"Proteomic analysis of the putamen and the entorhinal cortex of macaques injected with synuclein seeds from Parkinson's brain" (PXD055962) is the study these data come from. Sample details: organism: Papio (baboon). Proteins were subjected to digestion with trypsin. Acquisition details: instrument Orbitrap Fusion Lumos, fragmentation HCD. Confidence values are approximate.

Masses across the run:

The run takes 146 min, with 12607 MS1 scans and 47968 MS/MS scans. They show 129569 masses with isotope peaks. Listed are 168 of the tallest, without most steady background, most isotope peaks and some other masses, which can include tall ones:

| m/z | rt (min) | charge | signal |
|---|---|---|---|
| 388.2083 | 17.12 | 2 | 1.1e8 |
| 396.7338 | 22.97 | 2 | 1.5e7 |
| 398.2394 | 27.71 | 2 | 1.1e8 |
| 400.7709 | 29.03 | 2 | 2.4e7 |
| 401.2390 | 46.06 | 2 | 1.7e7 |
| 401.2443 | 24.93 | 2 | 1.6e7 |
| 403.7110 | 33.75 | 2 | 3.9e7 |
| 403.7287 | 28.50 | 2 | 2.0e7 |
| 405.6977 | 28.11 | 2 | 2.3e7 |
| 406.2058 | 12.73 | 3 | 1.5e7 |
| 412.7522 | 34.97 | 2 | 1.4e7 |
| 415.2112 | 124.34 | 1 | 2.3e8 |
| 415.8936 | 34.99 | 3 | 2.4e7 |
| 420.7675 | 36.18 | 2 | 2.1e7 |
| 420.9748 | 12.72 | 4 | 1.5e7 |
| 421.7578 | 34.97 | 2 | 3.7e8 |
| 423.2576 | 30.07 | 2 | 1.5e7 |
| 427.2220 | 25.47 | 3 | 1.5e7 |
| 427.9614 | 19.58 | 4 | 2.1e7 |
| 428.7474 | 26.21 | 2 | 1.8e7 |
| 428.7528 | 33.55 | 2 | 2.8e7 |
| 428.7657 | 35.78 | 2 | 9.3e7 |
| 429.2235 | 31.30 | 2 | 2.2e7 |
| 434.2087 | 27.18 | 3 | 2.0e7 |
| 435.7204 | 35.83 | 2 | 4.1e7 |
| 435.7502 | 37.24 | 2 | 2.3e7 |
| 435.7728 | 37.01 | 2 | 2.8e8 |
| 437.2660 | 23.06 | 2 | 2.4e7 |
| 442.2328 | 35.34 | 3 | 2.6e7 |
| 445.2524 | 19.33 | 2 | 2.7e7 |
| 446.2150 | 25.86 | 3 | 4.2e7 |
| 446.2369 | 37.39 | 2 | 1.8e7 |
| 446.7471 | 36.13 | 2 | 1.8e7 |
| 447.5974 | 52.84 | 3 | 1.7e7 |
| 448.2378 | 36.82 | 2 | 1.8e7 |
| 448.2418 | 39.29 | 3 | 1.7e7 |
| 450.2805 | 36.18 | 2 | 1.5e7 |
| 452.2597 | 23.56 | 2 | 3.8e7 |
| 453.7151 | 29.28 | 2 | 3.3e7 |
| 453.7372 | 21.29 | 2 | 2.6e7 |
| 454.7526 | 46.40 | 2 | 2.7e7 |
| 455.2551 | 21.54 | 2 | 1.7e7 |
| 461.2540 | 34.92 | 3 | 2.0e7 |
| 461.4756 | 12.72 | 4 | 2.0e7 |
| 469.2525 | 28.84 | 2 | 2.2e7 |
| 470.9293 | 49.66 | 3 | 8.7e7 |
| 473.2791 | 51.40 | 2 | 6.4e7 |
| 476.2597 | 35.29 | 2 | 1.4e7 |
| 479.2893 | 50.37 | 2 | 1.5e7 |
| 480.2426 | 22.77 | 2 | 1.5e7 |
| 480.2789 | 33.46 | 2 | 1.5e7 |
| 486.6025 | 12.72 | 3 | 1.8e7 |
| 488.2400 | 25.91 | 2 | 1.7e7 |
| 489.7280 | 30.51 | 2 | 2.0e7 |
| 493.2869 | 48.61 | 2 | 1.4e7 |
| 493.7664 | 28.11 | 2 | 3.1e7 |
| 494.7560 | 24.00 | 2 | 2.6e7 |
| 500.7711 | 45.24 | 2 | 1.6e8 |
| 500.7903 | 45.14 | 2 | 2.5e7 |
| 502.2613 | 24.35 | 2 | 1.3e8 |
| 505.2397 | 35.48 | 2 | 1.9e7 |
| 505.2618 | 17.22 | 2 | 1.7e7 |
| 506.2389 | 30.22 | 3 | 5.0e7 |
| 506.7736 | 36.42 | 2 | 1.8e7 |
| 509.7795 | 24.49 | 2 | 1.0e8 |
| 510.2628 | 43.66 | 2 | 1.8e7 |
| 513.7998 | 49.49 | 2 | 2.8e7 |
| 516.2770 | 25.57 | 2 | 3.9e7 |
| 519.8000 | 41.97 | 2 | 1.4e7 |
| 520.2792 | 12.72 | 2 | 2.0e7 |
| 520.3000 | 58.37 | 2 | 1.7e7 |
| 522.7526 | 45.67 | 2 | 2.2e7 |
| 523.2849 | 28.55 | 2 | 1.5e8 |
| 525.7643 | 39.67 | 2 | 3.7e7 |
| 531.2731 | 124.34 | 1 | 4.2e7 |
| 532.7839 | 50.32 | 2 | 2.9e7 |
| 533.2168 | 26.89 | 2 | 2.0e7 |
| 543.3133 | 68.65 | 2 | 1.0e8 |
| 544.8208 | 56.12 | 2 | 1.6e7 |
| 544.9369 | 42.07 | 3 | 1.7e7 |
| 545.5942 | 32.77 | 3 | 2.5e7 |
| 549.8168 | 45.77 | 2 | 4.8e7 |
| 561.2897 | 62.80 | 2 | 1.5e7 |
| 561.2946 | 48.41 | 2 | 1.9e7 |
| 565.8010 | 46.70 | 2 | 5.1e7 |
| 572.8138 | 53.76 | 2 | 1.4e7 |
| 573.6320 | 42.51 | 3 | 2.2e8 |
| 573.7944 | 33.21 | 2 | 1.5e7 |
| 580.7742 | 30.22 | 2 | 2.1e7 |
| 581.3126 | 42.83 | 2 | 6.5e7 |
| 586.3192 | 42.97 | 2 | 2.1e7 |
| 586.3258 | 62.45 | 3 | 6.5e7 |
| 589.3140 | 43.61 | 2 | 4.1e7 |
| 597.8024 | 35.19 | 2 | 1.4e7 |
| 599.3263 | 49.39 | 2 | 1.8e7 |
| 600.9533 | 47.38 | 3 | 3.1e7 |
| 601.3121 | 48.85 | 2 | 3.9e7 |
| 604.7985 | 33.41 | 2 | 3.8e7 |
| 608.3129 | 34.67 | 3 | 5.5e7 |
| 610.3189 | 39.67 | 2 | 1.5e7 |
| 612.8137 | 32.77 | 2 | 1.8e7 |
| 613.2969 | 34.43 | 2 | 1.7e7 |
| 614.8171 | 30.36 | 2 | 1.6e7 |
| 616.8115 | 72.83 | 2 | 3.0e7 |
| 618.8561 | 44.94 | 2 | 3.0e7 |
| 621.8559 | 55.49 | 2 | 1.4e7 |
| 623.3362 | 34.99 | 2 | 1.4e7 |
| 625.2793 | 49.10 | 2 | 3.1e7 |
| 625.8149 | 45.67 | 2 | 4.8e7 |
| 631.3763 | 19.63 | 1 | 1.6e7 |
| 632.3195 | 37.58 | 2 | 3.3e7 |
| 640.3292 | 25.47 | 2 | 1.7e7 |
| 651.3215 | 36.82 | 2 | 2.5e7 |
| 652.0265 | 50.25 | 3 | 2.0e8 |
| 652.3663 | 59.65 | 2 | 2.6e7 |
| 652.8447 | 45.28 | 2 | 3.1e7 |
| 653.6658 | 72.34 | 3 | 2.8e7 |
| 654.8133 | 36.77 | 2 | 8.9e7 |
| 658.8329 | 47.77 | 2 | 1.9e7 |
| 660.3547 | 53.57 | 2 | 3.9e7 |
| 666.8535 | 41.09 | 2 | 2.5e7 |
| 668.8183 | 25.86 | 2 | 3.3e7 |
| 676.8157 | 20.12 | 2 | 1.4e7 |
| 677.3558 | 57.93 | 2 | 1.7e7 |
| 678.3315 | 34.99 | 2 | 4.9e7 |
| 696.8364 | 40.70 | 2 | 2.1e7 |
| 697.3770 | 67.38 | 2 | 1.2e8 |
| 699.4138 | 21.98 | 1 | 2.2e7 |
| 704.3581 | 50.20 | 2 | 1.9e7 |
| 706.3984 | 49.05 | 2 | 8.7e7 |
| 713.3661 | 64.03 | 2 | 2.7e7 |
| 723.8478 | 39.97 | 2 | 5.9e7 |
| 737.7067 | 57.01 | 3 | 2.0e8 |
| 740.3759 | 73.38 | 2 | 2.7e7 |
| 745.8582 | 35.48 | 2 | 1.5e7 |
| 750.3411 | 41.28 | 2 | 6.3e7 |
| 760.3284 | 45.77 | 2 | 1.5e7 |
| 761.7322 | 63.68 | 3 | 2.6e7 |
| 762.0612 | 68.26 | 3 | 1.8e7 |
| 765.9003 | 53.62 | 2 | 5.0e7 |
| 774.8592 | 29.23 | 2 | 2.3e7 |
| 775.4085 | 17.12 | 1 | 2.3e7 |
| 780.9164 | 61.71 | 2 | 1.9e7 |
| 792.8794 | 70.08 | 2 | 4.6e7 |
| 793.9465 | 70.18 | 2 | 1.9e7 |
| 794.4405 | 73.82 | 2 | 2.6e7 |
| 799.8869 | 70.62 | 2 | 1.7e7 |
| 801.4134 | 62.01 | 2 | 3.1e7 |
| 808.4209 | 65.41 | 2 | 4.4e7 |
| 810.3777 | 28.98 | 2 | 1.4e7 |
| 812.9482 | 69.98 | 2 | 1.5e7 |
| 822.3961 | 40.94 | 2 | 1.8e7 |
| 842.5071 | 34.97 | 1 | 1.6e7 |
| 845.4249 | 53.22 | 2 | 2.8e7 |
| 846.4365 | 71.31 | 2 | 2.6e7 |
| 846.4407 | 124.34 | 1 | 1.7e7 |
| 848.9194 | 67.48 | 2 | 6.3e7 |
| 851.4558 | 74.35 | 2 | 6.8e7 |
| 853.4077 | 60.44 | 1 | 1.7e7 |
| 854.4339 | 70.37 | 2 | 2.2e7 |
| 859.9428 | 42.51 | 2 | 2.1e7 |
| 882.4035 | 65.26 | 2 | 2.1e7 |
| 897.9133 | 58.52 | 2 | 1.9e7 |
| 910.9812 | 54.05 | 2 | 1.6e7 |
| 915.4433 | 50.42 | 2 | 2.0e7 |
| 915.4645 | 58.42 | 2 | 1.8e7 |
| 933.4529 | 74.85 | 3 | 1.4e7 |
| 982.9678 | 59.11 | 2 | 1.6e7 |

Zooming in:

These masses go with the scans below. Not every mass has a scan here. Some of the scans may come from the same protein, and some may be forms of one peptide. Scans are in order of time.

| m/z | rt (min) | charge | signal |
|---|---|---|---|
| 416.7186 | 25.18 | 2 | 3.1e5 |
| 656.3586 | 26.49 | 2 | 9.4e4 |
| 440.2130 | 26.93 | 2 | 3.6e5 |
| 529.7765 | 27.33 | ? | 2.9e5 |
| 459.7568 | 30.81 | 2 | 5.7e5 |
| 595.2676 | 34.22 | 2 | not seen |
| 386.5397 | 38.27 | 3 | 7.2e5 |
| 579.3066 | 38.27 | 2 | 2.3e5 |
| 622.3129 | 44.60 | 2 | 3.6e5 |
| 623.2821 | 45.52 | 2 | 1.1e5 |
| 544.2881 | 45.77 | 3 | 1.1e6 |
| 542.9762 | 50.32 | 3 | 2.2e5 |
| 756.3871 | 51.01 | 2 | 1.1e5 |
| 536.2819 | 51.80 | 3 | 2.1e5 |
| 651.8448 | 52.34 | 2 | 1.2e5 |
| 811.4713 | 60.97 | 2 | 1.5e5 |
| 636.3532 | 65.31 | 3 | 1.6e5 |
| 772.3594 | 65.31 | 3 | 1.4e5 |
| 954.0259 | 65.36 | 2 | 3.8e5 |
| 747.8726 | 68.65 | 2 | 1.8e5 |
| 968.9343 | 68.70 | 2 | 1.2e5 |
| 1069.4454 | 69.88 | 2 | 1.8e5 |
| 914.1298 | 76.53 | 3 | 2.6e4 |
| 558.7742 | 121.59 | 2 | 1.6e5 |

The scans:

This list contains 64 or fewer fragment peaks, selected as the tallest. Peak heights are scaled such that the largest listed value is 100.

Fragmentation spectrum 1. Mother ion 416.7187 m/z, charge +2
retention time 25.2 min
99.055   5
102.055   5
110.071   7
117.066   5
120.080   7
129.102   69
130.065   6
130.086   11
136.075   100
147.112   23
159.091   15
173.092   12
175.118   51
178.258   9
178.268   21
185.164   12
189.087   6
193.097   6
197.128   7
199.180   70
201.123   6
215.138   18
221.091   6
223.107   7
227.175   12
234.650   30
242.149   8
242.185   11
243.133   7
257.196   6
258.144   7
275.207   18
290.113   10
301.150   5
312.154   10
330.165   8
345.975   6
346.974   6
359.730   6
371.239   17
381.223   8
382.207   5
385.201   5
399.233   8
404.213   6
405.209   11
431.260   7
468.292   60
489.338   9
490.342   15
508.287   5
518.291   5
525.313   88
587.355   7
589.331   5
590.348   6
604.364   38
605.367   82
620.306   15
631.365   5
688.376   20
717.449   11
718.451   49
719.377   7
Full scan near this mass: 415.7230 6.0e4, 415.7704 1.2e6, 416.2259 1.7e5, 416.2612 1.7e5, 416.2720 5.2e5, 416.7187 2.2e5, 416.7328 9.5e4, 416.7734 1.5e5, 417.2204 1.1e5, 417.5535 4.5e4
Interpretation: GSYGPPVR
Confidence: confident, 99%
Source protein: Rabphilin-3A (RPH3A, A0A096MUB6, Papio anubis)
Ion assignments:
136.075 imm. Y
525.313 y5
468.292 y4
175.118 y1
234.650 y4²⁺
688.376 y6
371.239 y3
290.113 b3-H2O
508.287 y5-NH3
117.066 a2

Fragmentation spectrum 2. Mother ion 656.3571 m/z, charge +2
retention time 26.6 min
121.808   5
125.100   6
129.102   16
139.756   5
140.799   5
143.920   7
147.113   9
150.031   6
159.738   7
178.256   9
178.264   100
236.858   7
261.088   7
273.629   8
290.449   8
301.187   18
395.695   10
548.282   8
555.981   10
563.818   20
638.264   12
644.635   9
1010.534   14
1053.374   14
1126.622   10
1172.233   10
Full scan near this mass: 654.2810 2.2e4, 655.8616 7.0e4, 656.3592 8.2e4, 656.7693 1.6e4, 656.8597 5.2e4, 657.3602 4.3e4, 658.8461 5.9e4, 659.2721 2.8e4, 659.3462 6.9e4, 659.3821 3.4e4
Interpretation: unidentified

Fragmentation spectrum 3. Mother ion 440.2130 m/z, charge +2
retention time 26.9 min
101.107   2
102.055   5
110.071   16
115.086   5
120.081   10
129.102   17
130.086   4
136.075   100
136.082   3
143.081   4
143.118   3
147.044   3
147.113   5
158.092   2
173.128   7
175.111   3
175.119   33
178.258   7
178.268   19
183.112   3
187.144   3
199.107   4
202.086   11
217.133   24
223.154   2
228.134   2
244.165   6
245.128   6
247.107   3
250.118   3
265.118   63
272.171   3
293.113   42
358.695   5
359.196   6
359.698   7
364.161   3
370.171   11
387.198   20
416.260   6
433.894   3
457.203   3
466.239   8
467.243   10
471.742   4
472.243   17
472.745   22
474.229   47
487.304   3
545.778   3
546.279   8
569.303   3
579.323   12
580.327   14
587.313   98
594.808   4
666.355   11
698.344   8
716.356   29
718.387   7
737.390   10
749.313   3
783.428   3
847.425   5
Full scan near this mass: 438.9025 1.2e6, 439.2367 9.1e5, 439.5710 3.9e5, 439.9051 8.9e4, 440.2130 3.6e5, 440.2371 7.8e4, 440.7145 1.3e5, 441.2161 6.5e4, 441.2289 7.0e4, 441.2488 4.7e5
Interpretation: YEISPDR
Confidence: confident, 99%
Source protein: A-type potassium channel modulatory protein DPP6 (DPP6, A0A2I3LJ98, Papio anubis)
Ion assignments:
136.075 imm. Y
587.313 y5
265.118 a2
474.229 y4
293.113 b2
175.119 y1
716.356 y6
387.198 y3
370.171 y3-NH3
698.344 y6-H2O
102.055 imm. E
569.303 y5-H2O
457.203 y4-NH3
158.092 y1-NH3

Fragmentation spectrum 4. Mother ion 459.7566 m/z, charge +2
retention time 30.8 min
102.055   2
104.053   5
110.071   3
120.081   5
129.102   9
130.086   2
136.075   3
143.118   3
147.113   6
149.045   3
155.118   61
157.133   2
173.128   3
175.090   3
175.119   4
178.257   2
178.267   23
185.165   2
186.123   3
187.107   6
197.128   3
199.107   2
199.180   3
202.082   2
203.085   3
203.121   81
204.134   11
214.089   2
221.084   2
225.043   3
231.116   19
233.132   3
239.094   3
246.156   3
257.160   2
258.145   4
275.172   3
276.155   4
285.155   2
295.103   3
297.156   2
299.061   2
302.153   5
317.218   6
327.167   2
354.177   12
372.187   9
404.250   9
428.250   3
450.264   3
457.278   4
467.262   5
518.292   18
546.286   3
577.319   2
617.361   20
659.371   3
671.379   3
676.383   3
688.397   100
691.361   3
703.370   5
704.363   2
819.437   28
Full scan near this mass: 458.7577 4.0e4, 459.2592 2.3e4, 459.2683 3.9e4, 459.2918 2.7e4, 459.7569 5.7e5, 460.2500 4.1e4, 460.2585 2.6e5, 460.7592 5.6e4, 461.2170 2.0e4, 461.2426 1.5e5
Interpretation: VMAVNSIGK
Confidence: confident, 99%
Source protein: Neuronal cell adhesion molecule (NRCAM, A0A2I3LP58, Papio anubis)
Ion assignments:
688.397 y7
203.121 a2
819.437 y8
617.361 y6
231.116 b2
518.292 y5
204.134 y2
404.250 y4
372.187 internal-AVNS
129.102 y1-H2O
187.107 y2-NH3
147.113 y1
317.218 y3
104.053 imm. M
302.153 b3
258.145 internal-SIG
186.123 y2-H2O
203.085 internal-MA
175.090 internal-MA-CO
285.155 internal-AVN
130.086 y1-NH3
202.082 internal-NS

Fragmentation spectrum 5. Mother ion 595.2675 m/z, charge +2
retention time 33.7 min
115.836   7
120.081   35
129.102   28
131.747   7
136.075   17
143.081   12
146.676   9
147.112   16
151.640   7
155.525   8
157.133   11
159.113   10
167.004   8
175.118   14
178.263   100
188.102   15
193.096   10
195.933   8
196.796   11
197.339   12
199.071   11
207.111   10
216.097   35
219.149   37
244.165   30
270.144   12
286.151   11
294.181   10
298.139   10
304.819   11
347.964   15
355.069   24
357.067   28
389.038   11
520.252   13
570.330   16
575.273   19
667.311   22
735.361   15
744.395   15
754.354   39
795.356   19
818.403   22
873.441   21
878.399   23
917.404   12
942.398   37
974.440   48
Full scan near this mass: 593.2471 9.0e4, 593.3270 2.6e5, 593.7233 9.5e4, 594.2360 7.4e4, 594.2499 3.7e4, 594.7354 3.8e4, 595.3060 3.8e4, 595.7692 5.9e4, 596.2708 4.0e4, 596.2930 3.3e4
Interpretation: NTGYSFVNC[Carbamidomethyl]K
Confidence: confident, 99%
Source protein: Elongation factor Ts, mitochondrial (TSFM, A0A2I3LG40, Papio anubis)
Ion assignments:
974.440 y8
754.354 y6
216.097 b2
120.081 imm. F
129.102 y1-H2O
136.075 imm. Y
147.112 y1
188.102 a2
520.252 y4
199.071 b2-NH3

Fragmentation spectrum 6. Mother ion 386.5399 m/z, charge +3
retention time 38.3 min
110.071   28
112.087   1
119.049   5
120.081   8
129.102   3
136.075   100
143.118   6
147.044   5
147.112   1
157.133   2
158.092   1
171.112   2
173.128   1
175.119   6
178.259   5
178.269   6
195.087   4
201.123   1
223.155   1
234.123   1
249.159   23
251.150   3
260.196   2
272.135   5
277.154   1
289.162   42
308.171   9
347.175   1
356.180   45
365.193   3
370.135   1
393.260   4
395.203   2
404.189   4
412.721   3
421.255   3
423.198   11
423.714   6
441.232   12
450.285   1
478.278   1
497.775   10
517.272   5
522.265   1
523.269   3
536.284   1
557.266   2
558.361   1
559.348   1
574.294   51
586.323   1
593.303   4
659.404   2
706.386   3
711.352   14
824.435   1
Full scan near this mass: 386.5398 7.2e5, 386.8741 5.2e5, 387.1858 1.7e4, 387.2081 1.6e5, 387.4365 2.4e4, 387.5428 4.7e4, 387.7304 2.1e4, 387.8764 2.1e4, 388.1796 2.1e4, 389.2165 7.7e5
Interpretation: YLGLHGLDNR
Confidence: confident, 99%
Source protein: A-type potassium channel modulatory protein DPP6 (DPP6, A0A2I3LJ98, Papio anubis)
Ion assignments:
136.075 imm. Y
574.294 y5
356.180 y6²⁺
289.162 y2
110.071 imm. H
249.159 a2
711.352 y6
441.232 y8²⁺
423.198 internal-HGLD
497.775 y9²⁺
308.171 internal-GLH
143.118 internal-LG-CO
175.119 y1
272.135 y2-NH3
517.272 y4
404.189 y3
195.087 internal-HG
251.150 internal-LH
412.721 y7²⁺
421.255 internal-LGLH
365.193 internal-GLHG
171.112 internal-LG
557.266 y5-NH3
277.154 b2
223.155 internal-LH-CO
347.175 y6-H2O²⁺
112.087 imm. R-NH3
158.092 y1-NH3
824.435 y7

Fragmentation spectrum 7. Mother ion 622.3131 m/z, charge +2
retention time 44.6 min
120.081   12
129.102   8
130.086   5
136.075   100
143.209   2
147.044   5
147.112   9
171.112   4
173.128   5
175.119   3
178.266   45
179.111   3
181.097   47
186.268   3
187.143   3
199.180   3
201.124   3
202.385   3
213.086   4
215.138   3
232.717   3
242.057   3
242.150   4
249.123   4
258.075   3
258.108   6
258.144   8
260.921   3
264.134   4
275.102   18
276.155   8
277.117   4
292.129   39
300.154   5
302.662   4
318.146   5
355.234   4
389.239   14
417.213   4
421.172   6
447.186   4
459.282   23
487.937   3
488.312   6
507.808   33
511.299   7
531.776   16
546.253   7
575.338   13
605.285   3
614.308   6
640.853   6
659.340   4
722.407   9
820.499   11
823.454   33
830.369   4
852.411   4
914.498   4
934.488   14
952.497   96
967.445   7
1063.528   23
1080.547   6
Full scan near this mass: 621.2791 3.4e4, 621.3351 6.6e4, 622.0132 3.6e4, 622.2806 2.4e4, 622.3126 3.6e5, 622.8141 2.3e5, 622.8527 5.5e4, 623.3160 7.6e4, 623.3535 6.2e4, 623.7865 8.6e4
Interpretation: YQETFSVIEK
Confidence: confident, 99%
Source protein: Delta(3,5)-Delta(2,4)-dienoyl-CoA isomerase, mitochondrial (HNRNPL, A0A2I3LKI9, Papio anubis)
Ion assignments:
136.075 imm. Y
952.497 y8
292.129 b2
823.454 y7
1063.528 y9-NH3
275.102 b2-NH3
531.776 y9-H2O²⁺
389.239 y3
934.488 y8-H2O
575.338 y5
120.081 imm. F
722.407 y6
147.112 y1
129.102 y1-H2O
276.155 y2
258.144 y2-H2O
488.312 y4
1080.547 y9
421.172 b3
258.108 internal-QE
130.086 y1-NH3
264.134 a2
249.123 internal-TF

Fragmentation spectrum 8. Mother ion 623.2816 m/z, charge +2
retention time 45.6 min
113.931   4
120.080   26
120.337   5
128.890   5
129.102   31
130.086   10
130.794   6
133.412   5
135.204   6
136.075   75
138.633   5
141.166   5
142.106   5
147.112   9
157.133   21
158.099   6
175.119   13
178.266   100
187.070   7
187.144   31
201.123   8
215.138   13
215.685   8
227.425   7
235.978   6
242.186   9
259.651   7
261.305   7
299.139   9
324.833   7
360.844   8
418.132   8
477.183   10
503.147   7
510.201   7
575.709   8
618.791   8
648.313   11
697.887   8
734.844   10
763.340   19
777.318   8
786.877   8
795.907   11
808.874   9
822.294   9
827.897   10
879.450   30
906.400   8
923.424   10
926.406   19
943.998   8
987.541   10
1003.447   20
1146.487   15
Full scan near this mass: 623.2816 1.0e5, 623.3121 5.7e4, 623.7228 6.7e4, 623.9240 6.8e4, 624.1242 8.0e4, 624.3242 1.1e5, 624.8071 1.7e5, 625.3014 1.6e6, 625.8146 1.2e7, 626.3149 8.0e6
Interpretation: VGYYDADVMGR
Confidence: confident, 99%
Source protein: Alpha-2-macroglobulin (A0A8I5NIG6, Papio anubis)
Ion assignments:
136.075 imm. Y
129.102 a2
763.340 y7
926.406 y8
1146.487 y10
175.119 y1
648.313 y6

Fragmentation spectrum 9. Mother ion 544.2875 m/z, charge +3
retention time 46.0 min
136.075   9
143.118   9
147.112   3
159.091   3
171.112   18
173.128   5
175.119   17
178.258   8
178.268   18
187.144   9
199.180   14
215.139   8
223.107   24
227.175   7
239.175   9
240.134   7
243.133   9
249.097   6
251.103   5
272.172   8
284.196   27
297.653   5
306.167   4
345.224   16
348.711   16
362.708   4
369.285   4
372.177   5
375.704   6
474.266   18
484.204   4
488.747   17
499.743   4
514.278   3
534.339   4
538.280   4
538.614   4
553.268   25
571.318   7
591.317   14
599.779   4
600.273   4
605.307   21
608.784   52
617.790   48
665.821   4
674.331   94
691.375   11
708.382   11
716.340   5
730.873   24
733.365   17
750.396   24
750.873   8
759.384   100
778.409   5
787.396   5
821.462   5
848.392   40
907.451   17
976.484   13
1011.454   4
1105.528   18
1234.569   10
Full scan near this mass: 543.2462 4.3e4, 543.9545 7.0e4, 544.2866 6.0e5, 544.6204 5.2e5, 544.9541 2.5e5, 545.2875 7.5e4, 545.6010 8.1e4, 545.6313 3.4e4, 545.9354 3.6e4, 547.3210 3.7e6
Interpretation: LGLLEEKDQMEAVR
Confidence: confident, 99%
Source protein: A-type potassium channel modulatory protein DPP6 (DPP6, A0A2I3LJ98, Papio anubis)
Ion assignments:
759.384 y13²⁺
674.331 y11²⁺
608.784 y10-H2O²⁺
617.790 y10²⁺
848.392 y7
284.196 b3
553.268 y9²⁺
730.873 y12²⁺
605.307 y5
474.266 y4
171.112 b2
1105.528 y9
733.365 y6
175.119 y1
488.747 y8²⁺
345.224 y3
199.180 internal-LL-CO
976.484 y8
1234.569 y10
143.118 a2
243.133 internal-LE
750.873 y13-NH3²⁺
215.139 internal-LE-CO
227.175 internal-LL
716.340 y6-NH3
372.177 internal-LEE
538.614 precursor-NH3³⁺
665.821 y11-NH3²⁺
538.280 precursor-H2O³⁺

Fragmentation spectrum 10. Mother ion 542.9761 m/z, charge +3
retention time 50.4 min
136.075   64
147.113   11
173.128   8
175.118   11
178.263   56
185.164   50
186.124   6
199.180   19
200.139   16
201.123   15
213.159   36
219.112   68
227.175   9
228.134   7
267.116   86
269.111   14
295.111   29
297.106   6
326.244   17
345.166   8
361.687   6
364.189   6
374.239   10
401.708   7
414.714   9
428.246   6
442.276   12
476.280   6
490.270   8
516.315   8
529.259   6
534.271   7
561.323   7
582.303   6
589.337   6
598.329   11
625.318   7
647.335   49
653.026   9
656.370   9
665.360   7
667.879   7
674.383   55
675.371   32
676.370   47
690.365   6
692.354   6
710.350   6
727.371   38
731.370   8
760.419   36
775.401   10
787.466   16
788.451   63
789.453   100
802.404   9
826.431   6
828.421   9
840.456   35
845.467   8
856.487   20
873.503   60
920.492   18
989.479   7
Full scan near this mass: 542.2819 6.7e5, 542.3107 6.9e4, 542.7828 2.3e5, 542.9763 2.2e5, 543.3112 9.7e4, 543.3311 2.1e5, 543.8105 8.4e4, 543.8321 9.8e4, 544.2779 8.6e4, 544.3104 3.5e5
Interpretation: K[Carbamidomethyl]QNLGELIGTLNAAK
Confidence: leaning, 75%
Other candidates: [Carbamidomethyl]-KQNLGELIGTLNAAK - doubtful, 15%
These differ only in where the modification sits.
Source protein: Triosephosphate isomerase (A0A096NGJ9, Papio anubis)
Ion assignments under the best match:
674.383 y7
727.371 b6
840.456 b7
787.466 y8
200.139 y2-H2O
201.123 y2-NH3
598.329 b5
147.113 y1
656.370 y7-H2O
516.315 y5
364.189 b6²⁺
710.350 b6-NH3

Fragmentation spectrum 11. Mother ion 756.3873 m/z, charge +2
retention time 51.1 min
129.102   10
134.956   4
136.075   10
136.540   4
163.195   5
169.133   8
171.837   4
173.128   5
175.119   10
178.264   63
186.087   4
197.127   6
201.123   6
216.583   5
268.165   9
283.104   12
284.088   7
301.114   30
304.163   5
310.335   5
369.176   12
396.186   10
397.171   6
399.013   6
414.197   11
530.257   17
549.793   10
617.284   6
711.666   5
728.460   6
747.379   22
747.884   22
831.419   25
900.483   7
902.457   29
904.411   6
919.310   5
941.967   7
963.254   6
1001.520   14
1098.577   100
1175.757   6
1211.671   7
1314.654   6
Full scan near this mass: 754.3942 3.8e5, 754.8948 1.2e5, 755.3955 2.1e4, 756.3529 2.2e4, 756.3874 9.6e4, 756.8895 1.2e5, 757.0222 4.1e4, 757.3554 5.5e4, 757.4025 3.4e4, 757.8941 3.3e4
Interpretation: QGDLPVASLTPEER
Confidence: confident, 99%
Source protein: EPM2A interacting protein 1 (EPM2AIP1, A0A096N9X5, Papio anubis)
Ion assignments:
1098.577 y10
301.114 b3
902.457 y8
831.419 y7
747.884 precursor-H2O²⁺ M+1
747.379 precursor-H2O²⁺
530.257 y4
1001.520 y9
283.104 b3-H2O
414.197 b4
549.793 y10²⁺
396.186 b4-H2O
175.119 y1
268.165 internal-PVA
169.133 internal-PV-CO
1211.671 y11
284.088 b3-NH3
201.123 internal-SL
397.171 b4-NH3
197.127 internal-PV
304.163 y2
173.128 internal-SL-CO
186.087 b2

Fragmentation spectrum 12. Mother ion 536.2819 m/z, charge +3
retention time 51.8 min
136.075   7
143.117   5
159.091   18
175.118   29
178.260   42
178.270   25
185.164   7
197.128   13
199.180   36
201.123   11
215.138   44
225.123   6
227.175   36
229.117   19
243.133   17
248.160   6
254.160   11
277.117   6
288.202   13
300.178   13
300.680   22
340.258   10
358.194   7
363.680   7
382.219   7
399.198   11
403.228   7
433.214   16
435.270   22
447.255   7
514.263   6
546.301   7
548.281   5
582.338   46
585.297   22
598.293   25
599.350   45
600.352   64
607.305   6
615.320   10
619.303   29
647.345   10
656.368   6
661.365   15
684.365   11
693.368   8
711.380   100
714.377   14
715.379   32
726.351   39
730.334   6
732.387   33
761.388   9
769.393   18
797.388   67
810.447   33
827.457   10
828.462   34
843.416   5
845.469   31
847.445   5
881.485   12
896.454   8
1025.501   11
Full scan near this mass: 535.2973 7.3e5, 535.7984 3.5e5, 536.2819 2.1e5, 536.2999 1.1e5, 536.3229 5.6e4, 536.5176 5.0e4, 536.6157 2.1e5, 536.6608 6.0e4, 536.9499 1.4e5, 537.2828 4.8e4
Interpretation: RPQTDQAVEFFIR
Confidence: confident, 99%
Source protein: Small ArfGAP 1 (SMAP1, A0A8I5NKD3, Papio anubis)
Ion assignments:
711.380 y5
797.388 b7
582.338 y4
726.351 b6
810.447 y6
175.118 y1
598.293 b5
435.270 y3
769.393 a7
288.202 y2
881.485 y7
1025.501 b9
399.198 b7²⁺
254.160 b2
693.368 y5-H2O
896.454 b8
382.219 b3
363.680 b6²⁺
Likely co-fragmented peptide: ERVEAVNMAEGIIHDTETK (4+), giving y2 248.160, b4 514.263, b5 585.297, b6 684.365, y6 730.334, y7 843.416

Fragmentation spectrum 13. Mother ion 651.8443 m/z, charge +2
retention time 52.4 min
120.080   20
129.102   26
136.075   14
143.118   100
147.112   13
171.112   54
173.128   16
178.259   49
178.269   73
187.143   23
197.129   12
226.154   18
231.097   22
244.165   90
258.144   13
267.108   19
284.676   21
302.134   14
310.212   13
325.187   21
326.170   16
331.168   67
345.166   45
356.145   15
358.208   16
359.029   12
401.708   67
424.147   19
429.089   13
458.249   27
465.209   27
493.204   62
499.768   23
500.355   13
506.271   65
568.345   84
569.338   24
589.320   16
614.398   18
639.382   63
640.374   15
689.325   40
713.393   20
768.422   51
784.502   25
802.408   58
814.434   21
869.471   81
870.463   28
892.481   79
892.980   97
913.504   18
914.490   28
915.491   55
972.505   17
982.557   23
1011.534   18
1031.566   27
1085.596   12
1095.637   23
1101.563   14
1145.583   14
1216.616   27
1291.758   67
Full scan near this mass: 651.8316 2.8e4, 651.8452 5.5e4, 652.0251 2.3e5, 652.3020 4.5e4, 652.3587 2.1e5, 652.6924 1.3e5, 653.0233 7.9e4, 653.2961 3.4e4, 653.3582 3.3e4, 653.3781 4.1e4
Interpretation: EAASC[Carbamidomethyl]AVNLVLR
Confidence: fairly confident, 90%
Source protein: non-specific serine/threonine protein kinase (STK39, A0A2I3MN65, Papio anubis)
Ion assignments:
1031.566 y9
784.502 y7
614.398 y5
500.355 y4
1085.596 y10-NH3
Likely co-fragmented peptide: VAPEEHPVLLTEAPLNPK (3+), giving y1 147.112, b2 171.112, y2 244.165, y3 358.208, y5 568.345, y6 639.382, y7 768.422, y8 869.471, y9 982.557, y10 1095.637, y12 1291.758

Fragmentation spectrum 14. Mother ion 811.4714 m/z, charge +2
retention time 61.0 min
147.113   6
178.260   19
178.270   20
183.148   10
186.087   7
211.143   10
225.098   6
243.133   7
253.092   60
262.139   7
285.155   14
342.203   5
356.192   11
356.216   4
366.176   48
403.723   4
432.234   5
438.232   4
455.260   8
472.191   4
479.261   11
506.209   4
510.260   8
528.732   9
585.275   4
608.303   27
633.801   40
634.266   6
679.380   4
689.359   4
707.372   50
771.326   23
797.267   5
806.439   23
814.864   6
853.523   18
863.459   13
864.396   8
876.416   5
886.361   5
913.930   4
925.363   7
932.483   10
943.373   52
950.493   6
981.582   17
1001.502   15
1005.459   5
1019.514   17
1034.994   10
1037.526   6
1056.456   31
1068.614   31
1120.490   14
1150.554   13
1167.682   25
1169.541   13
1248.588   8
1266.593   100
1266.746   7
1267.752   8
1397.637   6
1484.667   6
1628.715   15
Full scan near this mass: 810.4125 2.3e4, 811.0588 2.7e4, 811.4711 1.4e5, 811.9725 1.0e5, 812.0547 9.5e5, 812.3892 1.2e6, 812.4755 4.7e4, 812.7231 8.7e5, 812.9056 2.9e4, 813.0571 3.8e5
Interpretation: ANVAVVSGAPLQGLVAR
Confidence: fairly confident, 90%
Source protein: Syndecan binding protein (SDCBP, A0A8I5NN03, Papio anubis)
Ion assignments:
1068.614 y11
1167.682 y12
853.523 y8
981.582 y10
285.155 b3
356.192 b4
1267.752 y13 M+1
455.260 b5
1266.746 y13
186.087 b2
438.232 b5-NH3

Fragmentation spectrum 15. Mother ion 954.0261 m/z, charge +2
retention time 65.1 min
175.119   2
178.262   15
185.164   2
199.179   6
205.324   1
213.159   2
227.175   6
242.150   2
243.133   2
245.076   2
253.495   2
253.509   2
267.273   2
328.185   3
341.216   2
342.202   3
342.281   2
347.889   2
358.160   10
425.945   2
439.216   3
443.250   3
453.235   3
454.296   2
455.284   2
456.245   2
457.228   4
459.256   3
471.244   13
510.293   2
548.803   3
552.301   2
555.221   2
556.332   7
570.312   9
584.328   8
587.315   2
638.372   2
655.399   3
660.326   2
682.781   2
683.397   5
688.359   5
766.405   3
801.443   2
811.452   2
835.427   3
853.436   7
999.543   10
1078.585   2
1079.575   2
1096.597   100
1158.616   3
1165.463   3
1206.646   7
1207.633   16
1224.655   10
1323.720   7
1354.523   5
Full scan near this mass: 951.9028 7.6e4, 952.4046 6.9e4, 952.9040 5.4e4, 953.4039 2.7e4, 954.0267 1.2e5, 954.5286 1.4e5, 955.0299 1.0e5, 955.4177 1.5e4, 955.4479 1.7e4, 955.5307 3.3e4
Interpretation: LLEDLVQPPTITQQSPK
Confidence: confident, 99%
Source protein: Neuronal cell adhesion molecule (NRCAM, A0A2I3LP58, Papio anubis)
Ion assignments:
1096.597 y10
1207.633 y11-NH3
471.244 b4
999.543 y9
1224.655 y11
358.160 internal-LED
584.328 b5
1206.646 y11-H2O
1323.720 y12
556.332 a5
227.175 b2
199.179 a2
688.359 y6
683.397 b6
457.228 internal-EDLV
548.803 y10²⁺
443.250 a4
655.399 a6
453.235 b4-H2O
459.256 y4
328.185 internal-DLV
1079.575 y10-NH3
213.159 internal-LV
1078.585 y10-H2O
811.452 b7
801.443 y7
243.133 internal-LE
341.216 internal-LVQ
185.164 internal-LV-CO
456.245 internal-DLVQ
245.076 internal-ED
587.315 y5
510.293 internal-PPTIT

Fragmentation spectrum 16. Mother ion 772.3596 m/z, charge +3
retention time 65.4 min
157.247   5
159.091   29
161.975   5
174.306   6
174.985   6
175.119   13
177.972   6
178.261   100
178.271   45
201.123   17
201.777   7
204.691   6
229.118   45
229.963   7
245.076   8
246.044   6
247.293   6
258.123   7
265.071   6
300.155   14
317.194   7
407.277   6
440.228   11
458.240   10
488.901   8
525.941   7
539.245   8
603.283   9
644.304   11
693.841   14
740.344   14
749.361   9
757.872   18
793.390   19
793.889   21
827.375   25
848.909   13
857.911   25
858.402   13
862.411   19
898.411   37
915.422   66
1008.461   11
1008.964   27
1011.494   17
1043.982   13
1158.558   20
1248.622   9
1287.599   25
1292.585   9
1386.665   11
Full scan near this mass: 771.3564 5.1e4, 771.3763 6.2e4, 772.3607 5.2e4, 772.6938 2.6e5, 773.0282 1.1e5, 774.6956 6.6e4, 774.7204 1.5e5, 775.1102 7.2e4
Interpretation: LDAWDEAQVEFLASHGNDAAR
Confidence: confident, 99%
Source protein: ArfGAP with dual PH domains 1 (A0A8I5R2R1, Papio anubis)
Ion assignments:
915.422 y17²⁺
229.118 b2
898.411 y9
159.091 imm. W
1287.599 y12
827.375 y8
857.911 y16²⁺
793.889 y15²⁺ M+1
1158.558 y11
793.390 y15²⁺
757.872 y14²⁺
1011.494 y10
201.123 a2
693.841 y13²⁺
740.344 y7
300.155 b3
175.119 y1
1043.982 y19²⁺
848.909 y16-H2O²⁺
1008.461 y18²⁺
1386.665 y13
644.304 y12²⁺
603.283 y6
749.361 y14-NH3²⁺
245.076 internal-DE
317.194 y3
258.123 internal-AW

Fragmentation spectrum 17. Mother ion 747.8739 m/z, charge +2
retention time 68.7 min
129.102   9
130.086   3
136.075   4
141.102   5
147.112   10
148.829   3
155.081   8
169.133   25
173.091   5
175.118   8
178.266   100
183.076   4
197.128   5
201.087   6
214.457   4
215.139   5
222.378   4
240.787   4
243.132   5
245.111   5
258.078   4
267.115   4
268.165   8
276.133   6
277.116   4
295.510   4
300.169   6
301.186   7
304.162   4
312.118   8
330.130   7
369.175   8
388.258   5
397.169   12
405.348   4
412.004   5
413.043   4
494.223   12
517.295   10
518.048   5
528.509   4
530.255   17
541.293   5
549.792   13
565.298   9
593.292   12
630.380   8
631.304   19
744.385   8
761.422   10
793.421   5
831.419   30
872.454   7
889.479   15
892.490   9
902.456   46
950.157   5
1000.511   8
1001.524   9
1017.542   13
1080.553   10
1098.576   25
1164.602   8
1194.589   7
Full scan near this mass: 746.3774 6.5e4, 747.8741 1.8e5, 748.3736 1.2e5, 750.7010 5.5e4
Compared with scan 11, this peptide measures about 17.03 Da lighter. Recurring here: scan 11's y1, y2, y4, y7, y8, y9, y10 and y10²⁺. Shifted by that mass: scan 11's b4 to 397.169.
Interpretation: [Gln->pyro-Glu]-QGDLPVASLTPEER
Confidence: confident, 99%
Source protein: EPM2A interacting protein 1 (EPM2AIP1, A0A096N9X5, Papio anubis)
Ion assignments:
902.456 y8
831.419 y7
1098.576 y10
631.304 y5
530.255 y4
549.792 y10²⁺
397.169 b4
494.223 b5
593.292 b6
565.298 a6
1001.524 y9
175.118 y1
268.165 internal-PVA
744.385 y6
369.175 a4
304.162 y2
Likely co-fragmented peptide: EAEFQQMIEQLK (2+), giving y1 147.112, b2 201.087, b3 330.130, y4 517.295, y5 630.380, y6 761.422, y7 889.479, y8 1017.542, y9 1164.602

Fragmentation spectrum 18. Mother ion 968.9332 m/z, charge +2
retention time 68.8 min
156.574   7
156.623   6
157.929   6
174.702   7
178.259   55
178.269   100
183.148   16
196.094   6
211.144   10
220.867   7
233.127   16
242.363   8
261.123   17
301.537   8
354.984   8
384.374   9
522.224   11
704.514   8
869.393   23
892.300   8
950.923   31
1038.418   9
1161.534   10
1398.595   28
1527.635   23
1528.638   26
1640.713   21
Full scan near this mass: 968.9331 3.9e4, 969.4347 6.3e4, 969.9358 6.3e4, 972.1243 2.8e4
Interpretation: none found

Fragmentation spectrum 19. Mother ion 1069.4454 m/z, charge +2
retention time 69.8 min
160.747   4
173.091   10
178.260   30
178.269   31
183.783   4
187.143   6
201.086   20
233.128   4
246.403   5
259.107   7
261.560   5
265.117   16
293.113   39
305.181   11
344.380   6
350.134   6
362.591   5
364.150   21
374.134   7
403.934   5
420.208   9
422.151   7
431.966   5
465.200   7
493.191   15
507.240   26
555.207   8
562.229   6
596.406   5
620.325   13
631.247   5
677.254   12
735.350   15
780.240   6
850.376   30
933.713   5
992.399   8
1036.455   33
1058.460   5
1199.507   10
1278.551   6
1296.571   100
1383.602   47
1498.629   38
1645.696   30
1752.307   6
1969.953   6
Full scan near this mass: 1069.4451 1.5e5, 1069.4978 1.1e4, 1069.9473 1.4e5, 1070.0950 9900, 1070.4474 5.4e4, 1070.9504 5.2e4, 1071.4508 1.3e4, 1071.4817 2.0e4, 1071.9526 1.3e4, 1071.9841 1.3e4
Interpretation: AEYEFDSPYWDDISDSAK
Confidence: confident, 99%
Source protein: calcium/calmodulin-dependent protein kinase (CAMK1D, A0A096P3F8, Papio anubis)
Ion assignments:
1296.571 y11
1383.602 y12
293.113 internal-EY
1498.629 y13
1036.455 y9
1645.696 y14
850.376 y8
507.240 y5
364.150 b3
201.086 b2
265.117 internal-EY-CO
493.191 b4
735.350 y7
620.325 y6
677.254 internal-PYWDD
305.181 y3
1199.507 y10
173.091 a2
420.208 y4
555.207 internal-YEFD
465.200 a4
422.151 internal-EYE
1278.551 y11-H2O
562.229 internal-PYWD
350.134 internal-FDS

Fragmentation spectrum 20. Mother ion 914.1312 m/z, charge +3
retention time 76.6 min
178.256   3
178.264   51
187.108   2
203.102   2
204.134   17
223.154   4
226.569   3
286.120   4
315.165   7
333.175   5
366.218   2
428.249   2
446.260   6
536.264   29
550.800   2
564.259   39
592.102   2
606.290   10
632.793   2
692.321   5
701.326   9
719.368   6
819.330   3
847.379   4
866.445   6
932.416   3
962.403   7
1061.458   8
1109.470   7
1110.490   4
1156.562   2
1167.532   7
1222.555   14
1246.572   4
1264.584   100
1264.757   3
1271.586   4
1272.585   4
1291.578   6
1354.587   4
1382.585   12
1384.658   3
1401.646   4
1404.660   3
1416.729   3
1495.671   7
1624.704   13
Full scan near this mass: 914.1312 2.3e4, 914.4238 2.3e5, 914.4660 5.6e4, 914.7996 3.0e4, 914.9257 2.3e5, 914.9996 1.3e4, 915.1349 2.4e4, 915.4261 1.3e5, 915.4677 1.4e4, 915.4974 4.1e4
Interpretation: not identified

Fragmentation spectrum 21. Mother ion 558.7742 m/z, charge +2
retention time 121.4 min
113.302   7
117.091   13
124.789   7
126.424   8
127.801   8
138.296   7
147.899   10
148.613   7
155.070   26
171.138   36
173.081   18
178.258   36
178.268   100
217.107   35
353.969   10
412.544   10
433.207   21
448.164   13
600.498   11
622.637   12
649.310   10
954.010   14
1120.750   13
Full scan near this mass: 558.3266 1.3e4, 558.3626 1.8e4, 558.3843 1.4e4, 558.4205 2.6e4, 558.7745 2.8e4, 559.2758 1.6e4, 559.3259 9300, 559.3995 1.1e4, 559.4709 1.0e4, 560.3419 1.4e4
Interpretation: none found

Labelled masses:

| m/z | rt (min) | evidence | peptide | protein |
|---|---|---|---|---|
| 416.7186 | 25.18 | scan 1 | GSYGPPVR | RPH3A |
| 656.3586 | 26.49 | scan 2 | no label | - |
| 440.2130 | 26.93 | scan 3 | YEISPDR | DPP6 |
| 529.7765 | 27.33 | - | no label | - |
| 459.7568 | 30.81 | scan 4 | VMAVNSIGK | NRCAM |
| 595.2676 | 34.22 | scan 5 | NTGYSFVNC[Carbamidomethyl]K | TSFM |
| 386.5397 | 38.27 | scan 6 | YLGLHGLDNR | DPP6 |
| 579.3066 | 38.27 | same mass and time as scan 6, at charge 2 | YLGLHGLDNR | DPP6 |
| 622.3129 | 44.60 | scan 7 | YQETFSVIEK | HNRNPL |
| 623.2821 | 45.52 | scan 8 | VGYYDADVMGR | Alpha-2-macroglobulin (A0A8I5NIG6) |
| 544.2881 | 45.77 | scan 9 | LGLLEEKDQMEAVR | DPP6 |
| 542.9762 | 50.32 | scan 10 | K[Carbamidomethyl]QNLGELIGTLNAAK (site uncertain) | Triosephosphate isomerase (A0A096NGJ9) |
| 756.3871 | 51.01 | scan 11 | QGDLPVASLTPEER | EPM2AIP1 |
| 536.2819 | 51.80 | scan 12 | RPQTDQAVEFFIR | SMAP1 |
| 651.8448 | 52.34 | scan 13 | EAASC[Carbamidomethyl]AVNLVLR | STK39 |
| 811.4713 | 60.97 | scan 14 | ANVAVVSGAPLQGLVAR | SDCBP |
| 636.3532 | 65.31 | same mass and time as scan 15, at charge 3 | LLEDLVQPPTITQQSPK | NRCAM |
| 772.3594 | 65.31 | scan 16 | LDAWDEAQVEFLASHGNDAAR | ArfGAP with dual PH domains 1 (A0A8I5R2R1) |
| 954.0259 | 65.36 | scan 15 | LLEDLVQPPTITQQSPK | NRCAM |
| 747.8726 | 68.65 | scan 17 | [Gln->pyro-Glu]-QGDLPVASLTPEER | EPM2AIP1 |
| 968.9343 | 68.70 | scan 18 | no label | - |
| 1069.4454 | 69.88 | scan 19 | AEYEFDSPYWDDISDSAK | CAMK1D |
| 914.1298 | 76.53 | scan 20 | no label | - |
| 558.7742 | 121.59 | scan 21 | no label | - |

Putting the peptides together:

- Scans 3, 6 and 9: 3 peptides of A-type potassium channel modulatory protein DPP6 (DPP6, A0A2I3LJ98, Papio anubis). These scans cover residues 130-136, 618-631 and 694-703 of its 803 residues.
- Scans 4 and 15: 2 peptides of Neuronal cell adhesion molecule (NRCAM, A0A2I3LP58, Papio anubis). These scans cover residues 38-54 and 721-729 of its 1304 residues.